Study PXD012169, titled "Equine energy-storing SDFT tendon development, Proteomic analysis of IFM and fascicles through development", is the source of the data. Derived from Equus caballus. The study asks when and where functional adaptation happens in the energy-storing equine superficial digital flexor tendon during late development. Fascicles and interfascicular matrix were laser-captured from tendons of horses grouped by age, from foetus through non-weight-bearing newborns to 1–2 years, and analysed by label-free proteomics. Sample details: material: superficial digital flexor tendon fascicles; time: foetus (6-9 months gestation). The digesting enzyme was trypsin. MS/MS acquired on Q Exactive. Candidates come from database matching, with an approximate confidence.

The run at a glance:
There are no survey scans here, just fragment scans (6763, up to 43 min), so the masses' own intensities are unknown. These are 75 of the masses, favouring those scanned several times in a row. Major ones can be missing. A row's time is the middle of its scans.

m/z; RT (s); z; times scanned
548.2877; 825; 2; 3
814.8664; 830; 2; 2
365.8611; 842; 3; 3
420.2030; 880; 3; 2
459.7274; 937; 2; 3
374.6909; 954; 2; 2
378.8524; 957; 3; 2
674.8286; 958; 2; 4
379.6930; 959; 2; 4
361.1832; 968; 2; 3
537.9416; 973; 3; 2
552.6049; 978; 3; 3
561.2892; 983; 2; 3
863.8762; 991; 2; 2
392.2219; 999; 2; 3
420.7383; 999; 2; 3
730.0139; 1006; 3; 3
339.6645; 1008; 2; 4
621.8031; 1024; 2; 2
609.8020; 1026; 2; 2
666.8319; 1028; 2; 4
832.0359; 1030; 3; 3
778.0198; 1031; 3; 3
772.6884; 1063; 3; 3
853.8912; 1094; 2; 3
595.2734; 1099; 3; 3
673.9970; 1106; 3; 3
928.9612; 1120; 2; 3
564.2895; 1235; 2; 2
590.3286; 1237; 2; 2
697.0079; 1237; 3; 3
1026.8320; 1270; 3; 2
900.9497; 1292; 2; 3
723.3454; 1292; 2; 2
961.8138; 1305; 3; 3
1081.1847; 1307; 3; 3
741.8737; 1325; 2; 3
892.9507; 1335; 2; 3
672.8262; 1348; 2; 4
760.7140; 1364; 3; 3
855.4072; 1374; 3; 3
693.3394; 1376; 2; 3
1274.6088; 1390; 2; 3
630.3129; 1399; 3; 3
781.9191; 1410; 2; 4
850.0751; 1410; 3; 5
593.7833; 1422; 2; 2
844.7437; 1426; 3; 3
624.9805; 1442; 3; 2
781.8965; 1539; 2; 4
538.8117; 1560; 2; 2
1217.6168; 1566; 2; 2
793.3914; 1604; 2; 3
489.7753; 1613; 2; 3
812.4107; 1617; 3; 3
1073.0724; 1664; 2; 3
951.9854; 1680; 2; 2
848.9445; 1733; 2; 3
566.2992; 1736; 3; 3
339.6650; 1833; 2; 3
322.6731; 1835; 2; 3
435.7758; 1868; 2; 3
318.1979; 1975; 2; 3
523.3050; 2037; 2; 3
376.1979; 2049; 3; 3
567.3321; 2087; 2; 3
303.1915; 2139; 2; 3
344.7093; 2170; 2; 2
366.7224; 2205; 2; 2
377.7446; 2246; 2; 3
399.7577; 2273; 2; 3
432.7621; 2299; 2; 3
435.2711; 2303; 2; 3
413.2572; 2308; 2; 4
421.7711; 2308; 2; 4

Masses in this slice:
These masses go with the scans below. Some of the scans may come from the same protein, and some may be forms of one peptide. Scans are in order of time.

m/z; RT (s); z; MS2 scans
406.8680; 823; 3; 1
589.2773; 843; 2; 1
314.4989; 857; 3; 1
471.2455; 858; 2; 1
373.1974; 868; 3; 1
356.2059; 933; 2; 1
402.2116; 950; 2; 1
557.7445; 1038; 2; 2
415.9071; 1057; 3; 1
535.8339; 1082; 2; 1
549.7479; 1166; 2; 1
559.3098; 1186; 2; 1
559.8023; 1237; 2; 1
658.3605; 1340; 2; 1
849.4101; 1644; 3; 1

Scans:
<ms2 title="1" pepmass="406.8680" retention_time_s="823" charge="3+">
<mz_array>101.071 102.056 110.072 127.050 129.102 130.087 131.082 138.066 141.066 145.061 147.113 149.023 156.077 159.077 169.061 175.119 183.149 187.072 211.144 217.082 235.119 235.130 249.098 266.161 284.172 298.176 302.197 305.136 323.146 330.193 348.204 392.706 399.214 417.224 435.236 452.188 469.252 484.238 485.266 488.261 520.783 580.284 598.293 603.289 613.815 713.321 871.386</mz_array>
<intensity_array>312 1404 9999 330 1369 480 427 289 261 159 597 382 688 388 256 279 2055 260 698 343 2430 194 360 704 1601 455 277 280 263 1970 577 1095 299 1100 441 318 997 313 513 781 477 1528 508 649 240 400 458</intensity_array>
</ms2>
Top hit: HPLSADEGQHK [very strong, 99%]
Source protein: Collagen alpha-1(XIV) chain (COL14A1, A0A9L0RD15)
Ion assignments: {"147.113": "y1", "284.172": "y2", "469.252": "y4", "235.130": "y4++", "598.293": "y5", "713.321": "y6", "871.386": "y8", "235.119": "b2", "348.204": "b3", "435.236": "b4", "129.102": "y1-H2O", "130.087": "y1-NH3", "266.161": "y2-H2O", "580.284": "y5-H2O", "330.193": "b3-H2O", "417.224": "b4-H2O", "488.261": "b5-H2O", "603.289": "b6-H2O", "131.082": "internal SA-CO", "141.066": "internal SA-H2O", "159.077": "internal SA", "183.149": "internal PL-CO", "187.072": "internal AD", "211.144": "internal PL", "298.176": "internal PLS", "323.146": "internal GQH", "452.188": "internal EGQH", "484.238": "internal PLSAD", "101.071": "imm. Q", "102.056": "imm. E", "110.072": "imm. H"}

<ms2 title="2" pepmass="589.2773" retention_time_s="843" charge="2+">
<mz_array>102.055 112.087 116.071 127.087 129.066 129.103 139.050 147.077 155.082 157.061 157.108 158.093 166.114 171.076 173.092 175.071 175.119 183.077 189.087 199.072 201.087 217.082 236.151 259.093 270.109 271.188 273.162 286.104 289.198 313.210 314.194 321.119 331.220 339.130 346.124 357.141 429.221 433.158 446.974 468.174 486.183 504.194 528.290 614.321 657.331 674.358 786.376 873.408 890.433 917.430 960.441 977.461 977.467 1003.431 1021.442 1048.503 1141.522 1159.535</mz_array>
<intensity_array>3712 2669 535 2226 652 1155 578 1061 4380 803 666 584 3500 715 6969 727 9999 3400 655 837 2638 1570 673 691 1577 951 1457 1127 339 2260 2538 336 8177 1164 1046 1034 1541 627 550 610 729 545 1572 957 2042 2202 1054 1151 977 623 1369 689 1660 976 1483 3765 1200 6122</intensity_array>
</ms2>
Top hit: EASSEEVDRR [very strong, 99%]
Source protein: Collagen alpha-1(VI) chain (COL6A1, A0A3Q2KM06)
Ion assignments: {"175.119": "y1", "331.220": "y2", "674.358": "y5", "890.433": "y7", "977.467": "y8", "1048.503": "y9", "201.087": "b2", "504.194": "b5", "1003.431": "b9", "157.108": "y1-H2O", "158.093": "y1-NH3", "313.210": "y2-H2O", "314.194": "y2-NH3", "429.221": "y3-NH3", "528.290": "y4-NH3", "657.331": "y5-NH3", "786.376": "y6-NH3", "873.408": "y7-NH3", "960.441": "y8-NH3", "183.077": "b2-H2O", "270.109": "b3-H2O", "357.141": "b4-H2O", "486.183": "b5-H2O", "102.055": "a1", "173.092": "a2", "147.077": "internal SS-CO", "157.061": "internal SS-H2O", "175.071": "internal SS", "189.087": "internal SE-CO", "199.072": "internal SE-H2O", "217.082": "internal SE", "259.093": "internal EE", "346.124": "internal SEE", "433.158": "internal SSEE", "112.087": "imm. R-NH3"}

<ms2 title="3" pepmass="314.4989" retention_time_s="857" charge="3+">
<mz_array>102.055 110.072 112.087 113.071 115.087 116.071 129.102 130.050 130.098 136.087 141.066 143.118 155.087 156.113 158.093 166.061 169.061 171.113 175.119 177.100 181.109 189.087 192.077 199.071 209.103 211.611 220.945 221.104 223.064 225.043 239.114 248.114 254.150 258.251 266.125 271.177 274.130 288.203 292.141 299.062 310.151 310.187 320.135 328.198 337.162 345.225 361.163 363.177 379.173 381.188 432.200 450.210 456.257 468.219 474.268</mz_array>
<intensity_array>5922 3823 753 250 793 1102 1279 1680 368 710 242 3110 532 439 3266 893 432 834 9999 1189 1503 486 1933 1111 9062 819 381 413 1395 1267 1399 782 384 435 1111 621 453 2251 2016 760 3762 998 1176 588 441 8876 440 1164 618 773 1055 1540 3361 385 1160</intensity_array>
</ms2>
Top hit: AHTASEGLR [very strong, 99%]
Source protein: Collagen alpha-1(XIV) chain (COL14A1, A0A9L0RD15)
Ion assignments: {"175.119": "y1", "288.203": "y2", "345.225": "y3", "474.268": "y4", "209.103": "b2", "310.151": "b3", "381.188": "b4", "468.219": "b5", "158.093": "y1-NH3", "271.177": "y2-NH3", "328.198": "y3-NH3", "456.257": "y4-H2O", "292.141": "b3-H2O", "363.177": "b4-H2O", "450.210": "b5-H2O", "181.109": "a2", "143.118": "internal GL-CO", "171.113": "internal GL", "221.104": "internal HT-H2O", "239.114": "internal HT", "102.055": "imm. E", "110.072": "imm. H", "112.087": "imm. R-NH3"}

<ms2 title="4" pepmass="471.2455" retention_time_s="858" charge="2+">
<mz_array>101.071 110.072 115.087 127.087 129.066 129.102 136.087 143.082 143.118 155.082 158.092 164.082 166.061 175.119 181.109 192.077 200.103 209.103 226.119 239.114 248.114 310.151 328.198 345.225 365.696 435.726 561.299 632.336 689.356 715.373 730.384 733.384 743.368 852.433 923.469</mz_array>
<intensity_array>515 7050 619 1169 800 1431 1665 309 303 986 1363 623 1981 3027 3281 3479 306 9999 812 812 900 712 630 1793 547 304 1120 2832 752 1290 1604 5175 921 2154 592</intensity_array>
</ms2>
Same neutral mass as scan 3, in a different charge state and at about the same time. Recurring here: scan 3's b2, b3, y1 and y3.
Top hit: AHTASEGLR [very strong, 99%]
Source protein: Collagen alpha-1(XIV) chain (COL14A1, A0A9L0RD15)
Ion assignments: {"175.119": "y1", "345.225": "y3", "561.299": "y5", "632.336": "y6", "733.384": "y7", "435.726": "y8++", "209.103": "b2", "310.151": "b3", "158.092": "y1-NH3", "328.198": "y3-NH3", "715.373": "y7-H2O", "852.433": "y8-H2O", "181.109": "a2", "239.114": "internal HT", "110.072": "imm. H"}

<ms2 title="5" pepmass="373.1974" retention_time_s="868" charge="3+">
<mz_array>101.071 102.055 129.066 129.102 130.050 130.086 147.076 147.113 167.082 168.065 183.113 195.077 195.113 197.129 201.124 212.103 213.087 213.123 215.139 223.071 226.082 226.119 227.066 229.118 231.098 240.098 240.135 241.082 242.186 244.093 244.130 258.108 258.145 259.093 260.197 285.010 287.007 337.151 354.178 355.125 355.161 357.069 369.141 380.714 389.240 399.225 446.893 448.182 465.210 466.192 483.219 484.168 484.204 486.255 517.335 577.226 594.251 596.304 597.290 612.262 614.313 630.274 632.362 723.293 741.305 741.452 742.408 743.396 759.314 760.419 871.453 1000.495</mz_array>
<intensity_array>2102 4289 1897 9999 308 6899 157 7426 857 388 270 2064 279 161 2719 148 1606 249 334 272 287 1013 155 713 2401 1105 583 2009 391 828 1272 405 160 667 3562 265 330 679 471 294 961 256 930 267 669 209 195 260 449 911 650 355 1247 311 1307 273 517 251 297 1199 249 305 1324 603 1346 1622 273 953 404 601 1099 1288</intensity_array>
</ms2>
Top hit: VEEQDKEIK [very strong, 99%]
Source protein: Collagen alpha-1(XIV) chain (COL14A1, A0A9L0RD15)
Ion assignments: {"147.113": "y1", "260.197": "y2", "389.240": "y3", "517.335": "y4", "632.362": "y5", "760.419": "y6", "380.714": "y6++", "229.118": "b2", "129.102": "y1-H2O", "130.086": "y1-NH3", "242.186": "y2-H2O", "742.408": "y6-H2O", "743.396": "y6-NH3", "871.453": "y7-H2O", "1000.495": "y8-H2O", "201.124": "a2", "486.255": "internal DKEI", "101.071": "imm. Q", "102.055": "imm. E"}

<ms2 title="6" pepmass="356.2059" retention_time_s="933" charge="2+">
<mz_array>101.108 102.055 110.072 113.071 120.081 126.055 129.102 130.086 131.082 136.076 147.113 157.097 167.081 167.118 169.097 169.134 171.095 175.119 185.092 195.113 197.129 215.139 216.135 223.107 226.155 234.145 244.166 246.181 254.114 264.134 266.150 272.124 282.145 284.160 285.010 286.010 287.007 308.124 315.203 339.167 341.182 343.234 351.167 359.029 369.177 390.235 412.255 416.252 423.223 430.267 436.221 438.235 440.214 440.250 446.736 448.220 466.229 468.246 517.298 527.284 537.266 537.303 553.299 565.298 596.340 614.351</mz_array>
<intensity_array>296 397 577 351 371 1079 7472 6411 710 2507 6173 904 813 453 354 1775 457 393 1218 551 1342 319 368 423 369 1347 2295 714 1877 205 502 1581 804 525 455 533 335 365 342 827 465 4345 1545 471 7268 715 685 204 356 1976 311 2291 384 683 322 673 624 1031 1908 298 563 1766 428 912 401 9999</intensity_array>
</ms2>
Top hit: PPSSPVK [very strong, 99%]
Source protein: Collagen alpha-1(XIV) chain (COL14A1, A0A9L0RD15)
Ion assignments: {"147.113": "y1", "246.181": "y2", "343.234": "y3", "430.267": "y4", "517.298": "y5", "614.351": "y6", "195.113": "b2", "282.145": "b3", "369.177": "b4", "466.229": "b5", "565.298": "b6", "129.102": "y1-H2O", "130.086": "y1-NH3", "412.255": "y4-H2O", "596.340": "y6-H2O", "264.134": "b3-H2O", "351.167": "b4-H2O", "448.220": "b5-H2O", "167.118": "a2", "341.182": "a4", "438.235": "a5", "537.303": "a6", "157.097": "internal PS-CO", "167.081": "internal PS-H2O", "169.134": "internal PV-CO", "185.092": "internal PS", "197.129": "internal PV", "254.114": "internal PSS-H2O", "266.150": "internal SPV-H2O", "272.124": "internal PSS", "284.160": "internal SPV", "468.246": "internal PSSPV", "101.108": "imm. K"}

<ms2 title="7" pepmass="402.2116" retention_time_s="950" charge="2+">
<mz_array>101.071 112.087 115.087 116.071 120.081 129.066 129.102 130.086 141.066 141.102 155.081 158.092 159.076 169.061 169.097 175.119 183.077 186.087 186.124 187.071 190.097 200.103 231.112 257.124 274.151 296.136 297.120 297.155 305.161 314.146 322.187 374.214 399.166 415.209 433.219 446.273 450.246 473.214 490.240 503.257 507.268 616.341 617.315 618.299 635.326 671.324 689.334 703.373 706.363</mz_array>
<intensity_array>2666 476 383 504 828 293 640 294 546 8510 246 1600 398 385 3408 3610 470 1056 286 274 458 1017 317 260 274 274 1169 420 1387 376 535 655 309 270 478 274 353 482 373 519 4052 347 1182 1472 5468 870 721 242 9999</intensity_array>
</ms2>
Top hit: PAQGQFR [very strong, 99%]
Source protein: Collagen alpha-1(XIV) chain (COL14A1, A0A9L0RD15)
Ion assignments: {"175.119": "y1", "322.187": "y2", "450.246": "y3", "507.268": "y4", "635.326": "y5", "706.363": "y6", "169.097": "b2", "297.155": "b3", "158.092": "y1-NH3", "305.161": "y2-NH3", "433.219": "y3-NH3", "490.240": "y4-NH3", "618.299": "y5-NH3", "689.334": "y6-NH3", "141.102": "a2", "186.087": "internal QG", "200.103": "internal AQ", "257.124": "internal AQG", "314.146": "internal QGQ", "101.071": "imm. Q", "112.087": "imm. R-NH3", "120.081": "imm. F"}

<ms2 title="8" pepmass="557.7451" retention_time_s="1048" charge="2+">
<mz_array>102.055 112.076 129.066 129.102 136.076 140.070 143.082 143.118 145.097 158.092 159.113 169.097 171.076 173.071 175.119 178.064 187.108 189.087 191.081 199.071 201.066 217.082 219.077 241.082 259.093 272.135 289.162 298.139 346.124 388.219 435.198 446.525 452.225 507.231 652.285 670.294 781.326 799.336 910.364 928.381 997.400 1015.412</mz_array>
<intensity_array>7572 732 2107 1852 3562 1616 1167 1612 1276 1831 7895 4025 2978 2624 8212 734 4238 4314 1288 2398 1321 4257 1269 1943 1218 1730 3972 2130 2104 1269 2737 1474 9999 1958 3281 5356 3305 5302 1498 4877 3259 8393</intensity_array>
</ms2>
Top hit: VSEEW(diox)YNR [strong, 90%]
Source protein: Collagen alpha-1(XIV) chain (COL14A1, A0A9L0RD15)
Ion assignments: {"175.119": "y1", "289.162": "y2", "452.225": "y3", "670.294": "y4", "799.336": "y5", "928.381": "y6", "1015.412": "y7", "187.108": "b2", "158.092": "y1-NH3", "272.135": "y2-NH3", "435.198": "y3-NH3", "652.285": "y4-H2O", "781.326": "y5-H2O", "910.364": "y6-H2O", "997.400": "y7-H2O", "169.097": "b2-H2O", "298.139": "b3-H2O", "159.113": "a2", "189.087": "internal SE-CO", "199.071": "internal SE-H2O", "217.082": "internal SE", "241.082": "internal EE-H2O", "259.093": "internal EE", "346.124": "internal SEE", "102.055": "imm. E", "136.076": "imm. Y"}

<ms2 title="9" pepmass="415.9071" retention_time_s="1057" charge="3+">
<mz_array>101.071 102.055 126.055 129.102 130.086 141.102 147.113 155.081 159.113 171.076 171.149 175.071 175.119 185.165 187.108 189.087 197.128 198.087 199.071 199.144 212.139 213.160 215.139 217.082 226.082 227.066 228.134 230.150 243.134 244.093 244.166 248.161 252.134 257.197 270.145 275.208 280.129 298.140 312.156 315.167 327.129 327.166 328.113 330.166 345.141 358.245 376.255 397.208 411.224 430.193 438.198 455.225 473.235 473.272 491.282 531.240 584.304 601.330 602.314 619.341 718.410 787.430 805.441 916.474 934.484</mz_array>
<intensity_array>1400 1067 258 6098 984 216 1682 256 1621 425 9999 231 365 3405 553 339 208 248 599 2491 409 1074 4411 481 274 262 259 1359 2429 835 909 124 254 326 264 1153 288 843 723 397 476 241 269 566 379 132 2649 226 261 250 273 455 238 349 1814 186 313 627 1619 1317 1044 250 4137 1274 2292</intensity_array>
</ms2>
Top hit: VVIESVQDTKK [very strong, 99%]
Source protein: Collagen alpha-1(XIV) chain (COL14A1, A0A9L0RD15)
Ion assignments: {"147.113": "y1", "275.208": "y2", "376.255": "y3", "491.282": "y4", "619.341": "y5", "718.410": "y6", "805.441": "y7", "934.484": "y8", "199.144": "b2", "129.102": "y1-H2O", "130.086": "y1-NH3", "257.197": "y2-H2O", "358.245": "y3-H2O", "473.272": "y4-H2O", "601.330": "y5-H2O", "602.314": "y5-NH3", "787.430": "y7-H2O", "916.474": "y8-H2O", "171.149": "a2", "159.113": "internal SV-CO", "185.165": "internal VI-CO", "187.108": "internal SV", "189.087": "internal ES-CO", "199.071": "internal ES-H2O", "212.139": "internal TK-H2O", "213.160": "internal VI", "215.139": "internal IE-CO", "217.082": "internal ES", "228.134": "internal VQ", "230.150": "internal TK", "243.134": "internal IE", "244.093": "internal QD", "312.156": "internal IES-H2O", "315.167": "internal SVQ", "327.129": "internal QDT-H2O", "330.166": "internal IES", "345.141": "internal QDT", "430.193": "internal SVQD", "473.235": "internal QDTK", "101.071": "imm. Q", "102.055": "imm. E"}

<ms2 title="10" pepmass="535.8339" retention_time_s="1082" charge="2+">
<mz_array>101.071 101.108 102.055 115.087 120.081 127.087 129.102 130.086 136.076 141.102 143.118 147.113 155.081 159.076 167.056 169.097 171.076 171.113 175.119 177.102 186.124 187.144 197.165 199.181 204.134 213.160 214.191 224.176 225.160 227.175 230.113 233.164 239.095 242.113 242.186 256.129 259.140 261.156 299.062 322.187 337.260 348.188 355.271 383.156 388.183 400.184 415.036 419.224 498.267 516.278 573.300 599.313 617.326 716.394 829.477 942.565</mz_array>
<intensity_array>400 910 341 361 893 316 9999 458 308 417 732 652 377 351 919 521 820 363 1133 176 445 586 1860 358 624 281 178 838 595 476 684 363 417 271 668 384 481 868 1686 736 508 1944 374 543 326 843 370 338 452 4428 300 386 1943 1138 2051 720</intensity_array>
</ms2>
Top hit: KLLVTPASGGK [very strong, 99%]
Source protein: Collagen alpha-1(XIV) chain (COL14A1, A0A9L0RD15)
Ion assignments: {"147.113": "y1", "204.134": "y2", "261.156": "y3", "348.188": "y4", "419.224": "y5", "516.278": "y6", "617.326": "y7", "716.394": "y8", "829.477": "y9", "942.565": "y10", "242.186": "b2", "355.271": "b3", "129.102": "y1-H2O", "130.086": "y1-NH3", "186.124": "y2-H2O", "498.267": "y6-H2O", "599.313": "y7-H2O", "224.176": "b2-H2O", "225.160": "b2-NH3", "337.260": "b3-H2O", "101.108": "a1", "214.191": "a2", "141.102": "internal PA-CO", "159.076": "internal AS", "169.097": "internal PA", "199.181": "internal LL-CO", "213.160": "internal LV", "227.175": "internal LL", "256.129": "internal PAS"}

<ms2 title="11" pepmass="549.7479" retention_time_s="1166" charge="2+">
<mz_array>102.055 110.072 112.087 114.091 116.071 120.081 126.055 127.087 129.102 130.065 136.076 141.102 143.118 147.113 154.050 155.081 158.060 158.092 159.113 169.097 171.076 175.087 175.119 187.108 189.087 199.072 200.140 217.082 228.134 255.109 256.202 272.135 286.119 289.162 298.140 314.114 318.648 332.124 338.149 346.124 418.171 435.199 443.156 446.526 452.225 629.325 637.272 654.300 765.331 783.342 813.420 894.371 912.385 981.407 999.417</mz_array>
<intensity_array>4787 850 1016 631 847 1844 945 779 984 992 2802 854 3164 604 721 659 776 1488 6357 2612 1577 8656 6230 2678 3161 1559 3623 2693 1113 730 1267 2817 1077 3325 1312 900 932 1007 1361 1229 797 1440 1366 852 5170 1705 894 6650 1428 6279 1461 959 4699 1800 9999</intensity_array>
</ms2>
Relative to scan 8, this peptide measures about 15.99 Da lighter. Shared peaks include that scan's b2, y1, y2 and y3. Moved by the same mass: scan 8's y4 to 654.300, y5 to 783.342, y6 to 912.385, y7 to 999.417.
Top hit: VSEEW(ox)YNR [strong, 90%]
Source protein: Collagen alpha-1(XIV) chain (COL14A1, A0A9L0RD15)
Ion assignments: {"175.119": "y1", "289.162": "y2", "452.225": "y3", "654.300": "y4", "783.342": "y5", "912.385": "y6", "999.417": "y7", "187.108": "b2", "158.092": "y1-NH3", "272.135": "y2-NH3", "435.199": "y3-NH3", "637.272": "y4-NH3", "765.331": "y5-H2O", "894.371": "y6-H2O", "981.407": "y7-H2O", "169.097": "b2-H2O", "298.140": "b3-H2O", "159.113": "a2", "189.087": "internal SE-CO", "199.072": "internal SE-H2O", "217.082": "internal SE", "314.114": "internal EW(ox)-H2O", "332.124": "internal EW(ox)", "346.124": "internal SEE", "102.055": "imm. E", "112.087": "imm. R-NH3", "136.076": "imm. Y"}

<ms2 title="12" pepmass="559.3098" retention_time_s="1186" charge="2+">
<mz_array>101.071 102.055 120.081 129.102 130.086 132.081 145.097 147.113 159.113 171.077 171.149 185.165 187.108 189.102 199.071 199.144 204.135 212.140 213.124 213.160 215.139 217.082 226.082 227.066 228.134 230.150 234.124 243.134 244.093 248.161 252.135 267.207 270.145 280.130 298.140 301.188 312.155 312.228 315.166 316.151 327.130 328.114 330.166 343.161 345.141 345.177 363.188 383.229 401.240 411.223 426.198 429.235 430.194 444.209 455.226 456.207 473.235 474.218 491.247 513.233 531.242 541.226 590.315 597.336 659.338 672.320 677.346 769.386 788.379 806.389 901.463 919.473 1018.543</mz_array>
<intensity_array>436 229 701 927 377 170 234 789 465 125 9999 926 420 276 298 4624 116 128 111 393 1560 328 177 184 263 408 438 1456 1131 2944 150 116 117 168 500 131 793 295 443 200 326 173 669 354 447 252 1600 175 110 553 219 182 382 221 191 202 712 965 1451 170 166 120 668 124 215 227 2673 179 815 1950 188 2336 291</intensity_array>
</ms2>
Relative to scan 9, the neutral mass is about 128.09 Da lighter. The peaks in common include that scan's b2 and y1. Shifted by that mass: scan 9's y3 to 248.161 (y2 here), y4 to 363.188 (y3 here), y5 to 491.247 (y4 here), y6 to 590.315 (y5 here), y7 to 677.346 (y6 here).
Top hit: VVIESVQDTK [very strong, 99%]
Source protein: Collagen alpha-1(XIV) chain (COL14A1, A0A9L0RD15)
Ion assignments: {"147.113": "y1", "248.161": "y2", "363.188": "y3", "491.247": "y4", "590.315": "y5", "677.346": "y6", "806.389": "y7", "919.473": "y8", "1018.543": "y9", "199.144": "b2", "312.228": "b3", "129.102": "y1-H2O", "130.086": "y1-NH3", "230.150": "y2-H2O", "345.177": "y3-H2O", "473.235": "y4-H2O", "474.218": "y4-NH3", "659.338": "y6-H2O", "788.379": "y7-H2O", "901.463": "y8-H2O", "171.149": "a2", "159.113": "internal SV-CO", "185.165": "internal VI-CO", "187.108": "internal SV", "199.071": "internal ES-H2O", "213.160": "internal VI", "215.139": "internal IE-CO", "217.082": "internal ES", "228.134": "internal VQ", "243.134": "internal IE", "244.093": "internal QD", "298.140": "internal ESV-H2O", "312.155": "internal IES-H2O", "315.166": "internal SVQ", "316.151": "internal ESV", "327.130": "internal QDT-H2O", "330.166": "internal IES", "343.161": "internal VQD", "345.141": "internal QDT", "429.235": "internal VIES", "430.194": "internal SVQD", "444.209": "internal ESVQ", "101.071": "imm. Q", "102.055": "imm. E"}

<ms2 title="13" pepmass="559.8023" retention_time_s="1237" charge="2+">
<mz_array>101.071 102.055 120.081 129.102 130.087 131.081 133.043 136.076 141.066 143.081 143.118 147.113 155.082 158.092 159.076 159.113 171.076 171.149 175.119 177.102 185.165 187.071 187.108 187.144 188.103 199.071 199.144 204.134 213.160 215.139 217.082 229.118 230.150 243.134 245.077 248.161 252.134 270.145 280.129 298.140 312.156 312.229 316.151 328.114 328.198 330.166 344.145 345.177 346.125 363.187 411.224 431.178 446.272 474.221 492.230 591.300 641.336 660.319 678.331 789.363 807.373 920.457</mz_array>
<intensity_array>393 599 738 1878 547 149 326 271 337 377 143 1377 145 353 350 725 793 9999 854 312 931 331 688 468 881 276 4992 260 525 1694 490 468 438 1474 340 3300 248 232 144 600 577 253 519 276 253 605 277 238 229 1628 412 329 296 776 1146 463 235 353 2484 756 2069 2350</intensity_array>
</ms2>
Relative to scan 12, the neutral mass is about 0.98 Da heavier. Shared peaks include scan 12's b2, b3, y1, y2 and y3. Moved by the same mass: scan 12's y4 to 492.230, y5 to 591.300, y6 to 678.331, y7 to 807.373, y8 to 920.457.
Top hit: VVIESVQ(deam)DTK [very strong, 99%]
Source protein: Collagen alpha-1(XIV) chain (COL14A1, A0A9L0RD15)
Ion assignments: {"147.113": "y1", "248.161": "y2", "363.187": "y3", "492.230": "y4", "591.300": "y5", "678.331": "y6", "807.373": "y7", "920.457": "y8", "199.144": "b2", "312.229": "b3", "129.102": "y1-H2O", "130.087": "y1-NH3", "230.150": "y2-H2O", "345.177": "y3-H2O", "474.221": "y4-H2O", "660.319": "y6-H2O", "789.363": "y7-H2O", "171.149": "a2", "159.113": "internal SV-CO", "185.165": "internal VI-CO", "187.108": "internal SV", "199.071": "internal ES-H2O", "213.160": "internal VI", "215.139": "internal IE-CO", "217.082": "internal ES", "229.118": "internal VQ(deam)", "243.134": "internal IE", "245.077": "internal Q(deam)D", "298.140": "internal ESV-H2O", "312.156": "internal IES-H2O", "316.151": "internal ESV", "328.114": "internal Q(deam)DT-H2O", "330.166": "internal IES", "344.145": "internal VQ(deam)D", "346.125": "internal Q(deam)DT", "431.178": "internal SVQ(deam)D", "102.055": "imm. E"}

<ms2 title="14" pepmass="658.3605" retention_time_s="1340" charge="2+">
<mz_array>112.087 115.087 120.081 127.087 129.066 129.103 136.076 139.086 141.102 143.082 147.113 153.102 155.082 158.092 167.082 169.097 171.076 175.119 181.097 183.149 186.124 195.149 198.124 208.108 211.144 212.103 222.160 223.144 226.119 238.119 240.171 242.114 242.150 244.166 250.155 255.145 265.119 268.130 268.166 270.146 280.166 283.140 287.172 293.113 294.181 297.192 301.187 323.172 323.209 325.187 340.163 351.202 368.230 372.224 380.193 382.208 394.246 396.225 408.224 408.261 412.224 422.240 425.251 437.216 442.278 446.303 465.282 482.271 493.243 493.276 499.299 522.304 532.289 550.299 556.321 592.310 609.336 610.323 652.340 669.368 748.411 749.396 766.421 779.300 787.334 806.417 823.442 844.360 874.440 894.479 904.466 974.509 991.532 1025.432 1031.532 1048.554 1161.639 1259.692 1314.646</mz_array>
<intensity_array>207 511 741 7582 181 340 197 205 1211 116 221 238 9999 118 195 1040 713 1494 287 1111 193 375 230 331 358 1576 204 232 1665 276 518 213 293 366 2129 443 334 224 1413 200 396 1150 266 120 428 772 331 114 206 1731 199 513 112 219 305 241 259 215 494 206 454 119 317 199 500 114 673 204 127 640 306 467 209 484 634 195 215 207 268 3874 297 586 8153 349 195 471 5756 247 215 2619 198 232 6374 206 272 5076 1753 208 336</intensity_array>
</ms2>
Top hit: GPLGPAGPP(ox)GGPGLR [strong, 90%]
Source protein: Collagen alpha-1(XIV) chain (COL14A1, A0A9L0RD15)
Ion assignments: {"175.119": "y1", "442.278": "y4", "499.299": "y5", "556.321": "y6", "669.368": "y7", "766.421": "y8", "823.442": "y9", "412.224": "y9++", "894.479": "y10", "991.532": "y11", "1048.554": "y12", "1161.639": "y13", "155.082": "b2", "268.166": "b3", "325.187": "b4", "422.240": "b5", "493.276": "b6", "550.299": "b7", "874.440": "b11", "158.092": "y1-NH3", "425.251": "y4-NH3", "482.271": "y5-NH3", "652.340": "y7-NH3", "749.396": "y8-NH3", "806.417": "y9-NH3", "974.509": "y11-NH3", "1031.532": "y12-NH3", "250.155": "b3-H2O", "532.289": "b7-H2O", "127.087": "a2", "240.171": "a3", "297.192": "a4", "394.246": "a5", "465.282": "a6", "522.304": "a7", "129.066": "internal AG", "141.102": "internal PA-CO", "143.082": "internal P(ox)G-CO", "169.097": "internal PA", "171.076": "internal P(ox)G", "183.149": "internal PL-CO", "211.144": "internal PL", "212.103": "internal GGP", "226.119": "internal GPA", "268.130": "internal GPP(ox)", "283.140": "internal GPAG", "323.172": "internal PAGP", "493.243": "internal PAGPP(ox)G", "112.087": "imm. R-NH3"}

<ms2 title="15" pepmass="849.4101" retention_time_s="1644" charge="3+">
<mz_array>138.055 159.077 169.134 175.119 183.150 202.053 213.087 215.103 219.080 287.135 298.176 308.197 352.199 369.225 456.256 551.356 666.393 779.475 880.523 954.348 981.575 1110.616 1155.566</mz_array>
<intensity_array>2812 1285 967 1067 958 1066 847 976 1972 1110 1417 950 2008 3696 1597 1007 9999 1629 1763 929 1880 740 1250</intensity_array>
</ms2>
Top hit: AM(ox)FGEEASDPVTGQETTLPLSPPR [strong, 90%]
Source protein: Collagen alpha-1(XIV) chain (COL14A1, A0A9L0RD15)
Ion assignments: {"175.119": "y1", "369.225": "y3", "456.256": "y4", "666.393": "y6", "779.475": "y7", "880.523": "y8", "981.575": "y9", "1110.616": "y10", "219.080": "b2", "954.348": "b9", "352.199": "y3-NH3", "1155.566": "y22-H2O++", "159.077": "internal AS", "213.087": "internal DP", "287.135": "internal TGQ", "298.176": "internal PVT"}

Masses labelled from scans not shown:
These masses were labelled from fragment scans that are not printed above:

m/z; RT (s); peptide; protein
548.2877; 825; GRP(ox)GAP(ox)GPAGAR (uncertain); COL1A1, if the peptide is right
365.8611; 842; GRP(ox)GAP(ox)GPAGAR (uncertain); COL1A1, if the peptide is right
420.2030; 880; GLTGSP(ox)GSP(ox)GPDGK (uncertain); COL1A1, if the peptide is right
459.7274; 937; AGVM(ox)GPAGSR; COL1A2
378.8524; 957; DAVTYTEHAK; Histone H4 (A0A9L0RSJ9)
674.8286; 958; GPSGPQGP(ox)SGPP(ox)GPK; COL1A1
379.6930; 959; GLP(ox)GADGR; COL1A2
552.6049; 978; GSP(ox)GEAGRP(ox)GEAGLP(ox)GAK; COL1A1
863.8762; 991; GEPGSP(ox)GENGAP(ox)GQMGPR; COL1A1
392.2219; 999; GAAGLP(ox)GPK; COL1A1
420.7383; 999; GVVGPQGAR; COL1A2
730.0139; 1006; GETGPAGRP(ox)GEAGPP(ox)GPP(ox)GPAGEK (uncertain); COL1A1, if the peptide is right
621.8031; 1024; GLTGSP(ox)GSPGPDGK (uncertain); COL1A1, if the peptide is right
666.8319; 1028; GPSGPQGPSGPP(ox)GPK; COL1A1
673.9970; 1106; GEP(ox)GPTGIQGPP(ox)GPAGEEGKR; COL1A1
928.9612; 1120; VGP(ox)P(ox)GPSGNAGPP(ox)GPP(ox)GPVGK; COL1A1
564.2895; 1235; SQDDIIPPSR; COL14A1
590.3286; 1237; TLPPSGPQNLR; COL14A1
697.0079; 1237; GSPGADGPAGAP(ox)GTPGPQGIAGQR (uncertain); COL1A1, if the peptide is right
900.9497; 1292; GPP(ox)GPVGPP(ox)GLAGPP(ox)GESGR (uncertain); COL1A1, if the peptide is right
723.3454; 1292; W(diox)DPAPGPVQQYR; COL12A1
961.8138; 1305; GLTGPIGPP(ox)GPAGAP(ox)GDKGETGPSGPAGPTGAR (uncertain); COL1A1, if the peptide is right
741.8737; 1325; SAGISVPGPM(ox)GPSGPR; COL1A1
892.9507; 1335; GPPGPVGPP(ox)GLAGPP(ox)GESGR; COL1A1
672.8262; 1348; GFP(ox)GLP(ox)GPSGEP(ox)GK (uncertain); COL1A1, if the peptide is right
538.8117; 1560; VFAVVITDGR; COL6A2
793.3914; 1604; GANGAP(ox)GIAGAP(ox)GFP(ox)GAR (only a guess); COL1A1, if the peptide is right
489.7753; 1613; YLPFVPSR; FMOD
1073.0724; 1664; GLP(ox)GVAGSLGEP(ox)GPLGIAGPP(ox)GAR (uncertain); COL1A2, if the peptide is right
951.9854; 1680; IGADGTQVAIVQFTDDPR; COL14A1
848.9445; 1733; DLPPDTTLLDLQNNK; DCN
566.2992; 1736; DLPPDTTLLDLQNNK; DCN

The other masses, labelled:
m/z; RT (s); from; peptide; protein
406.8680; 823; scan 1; HPLSADEGQHK; COL14A1
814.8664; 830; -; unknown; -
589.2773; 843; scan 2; EASSEEVDRR; COL6A1
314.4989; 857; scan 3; AHTASEGLR; COL14A1
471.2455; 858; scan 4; AHTASEGLR; COL14A1
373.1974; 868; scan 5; VEEQDKEIK; COL14A1
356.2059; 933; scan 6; PPSSPVK; COL14A1
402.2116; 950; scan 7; PAQGQFR; COL14A1
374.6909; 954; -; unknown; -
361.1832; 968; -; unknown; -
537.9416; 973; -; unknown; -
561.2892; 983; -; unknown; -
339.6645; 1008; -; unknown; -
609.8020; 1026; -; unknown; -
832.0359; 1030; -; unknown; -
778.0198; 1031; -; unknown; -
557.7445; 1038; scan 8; VSEEW(diox)YNR; COL14A1
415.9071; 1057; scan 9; VVIESVQDTKK; COL14A1
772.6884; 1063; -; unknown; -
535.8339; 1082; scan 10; KLLVTPASGGK; COL14A1
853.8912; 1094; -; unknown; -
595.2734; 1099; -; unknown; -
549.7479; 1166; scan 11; VSEEW(ox)YNR; COL14A1
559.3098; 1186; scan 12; VVIESVQDTK; COL14A1
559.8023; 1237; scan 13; VVIESVQ(deam)DTK; COL14A1
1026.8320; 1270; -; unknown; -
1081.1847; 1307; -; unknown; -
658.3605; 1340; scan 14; GPLGPAGPP(ox)GGPGLR; COL14A1
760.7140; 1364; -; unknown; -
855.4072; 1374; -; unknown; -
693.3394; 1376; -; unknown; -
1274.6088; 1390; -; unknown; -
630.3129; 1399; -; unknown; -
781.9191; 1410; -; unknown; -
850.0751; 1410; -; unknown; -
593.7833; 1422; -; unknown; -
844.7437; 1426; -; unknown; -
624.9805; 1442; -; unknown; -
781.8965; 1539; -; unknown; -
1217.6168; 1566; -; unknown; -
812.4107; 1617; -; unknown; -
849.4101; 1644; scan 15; AM(ox)FGEEASDPVTGQETTLPLSPPR; COL14A1
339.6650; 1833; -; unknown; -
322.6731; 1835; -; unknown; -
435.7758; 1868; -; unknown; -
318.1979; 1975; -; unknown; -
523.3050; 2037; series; likely a PEG-type polymer or detergent, in a series 44.026 Da apart in neutral mass; -
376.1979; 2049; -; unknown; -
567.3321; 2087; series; likely a PEG-type polymer or detergent, in a series 44.026 Da apart in neutral mass; -
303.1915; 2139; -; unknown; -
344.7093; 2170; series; likely a PEG-type polymer or detergent, in a series 44.026 Da apart in neutral mass; -
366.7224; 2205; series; likely a PEG-type polymer or detergent, in a series 44.026 Da apart in neutral mass; -
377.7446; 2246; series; likely a PEG-type polymer or detergent, in a series 44.026 Da apart in neutral mass; -
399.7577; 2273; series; likely a PEG-type polymer or detergent, in a series 44.026 Da apart in neutral mass; -
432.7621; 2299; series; likely a PEG-type polymer or detergent, in a series 44.026 Da apart in neutral mass; -
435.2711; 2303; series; likely a PEG-type polymer or detergent, in a series 44.026 Da apart in neutral mass; -
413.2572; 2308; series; likely a PEG-type polymer or detergent, in a series 44.026 Da apart in neutral mass; -
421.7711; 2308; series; likely a PEG-type polymer or detergent, in a series 44.026 Da apart in neutral mass; -

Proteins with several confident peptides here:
- Scans 1, 3, 4, 5, 6, 7, 8, 9, 10, 11, 12, 13, 14 and 15: 11 peptides of Collagen alpha-1(XIV) chain (COL14A1, A0A9L0RD15). These scans cover residues 61-71, 110-116, 338-346, 427-435, 516-539, 645-655, 837-844, 851-857, 950-960 and 1459-1473 of its 1796 residues.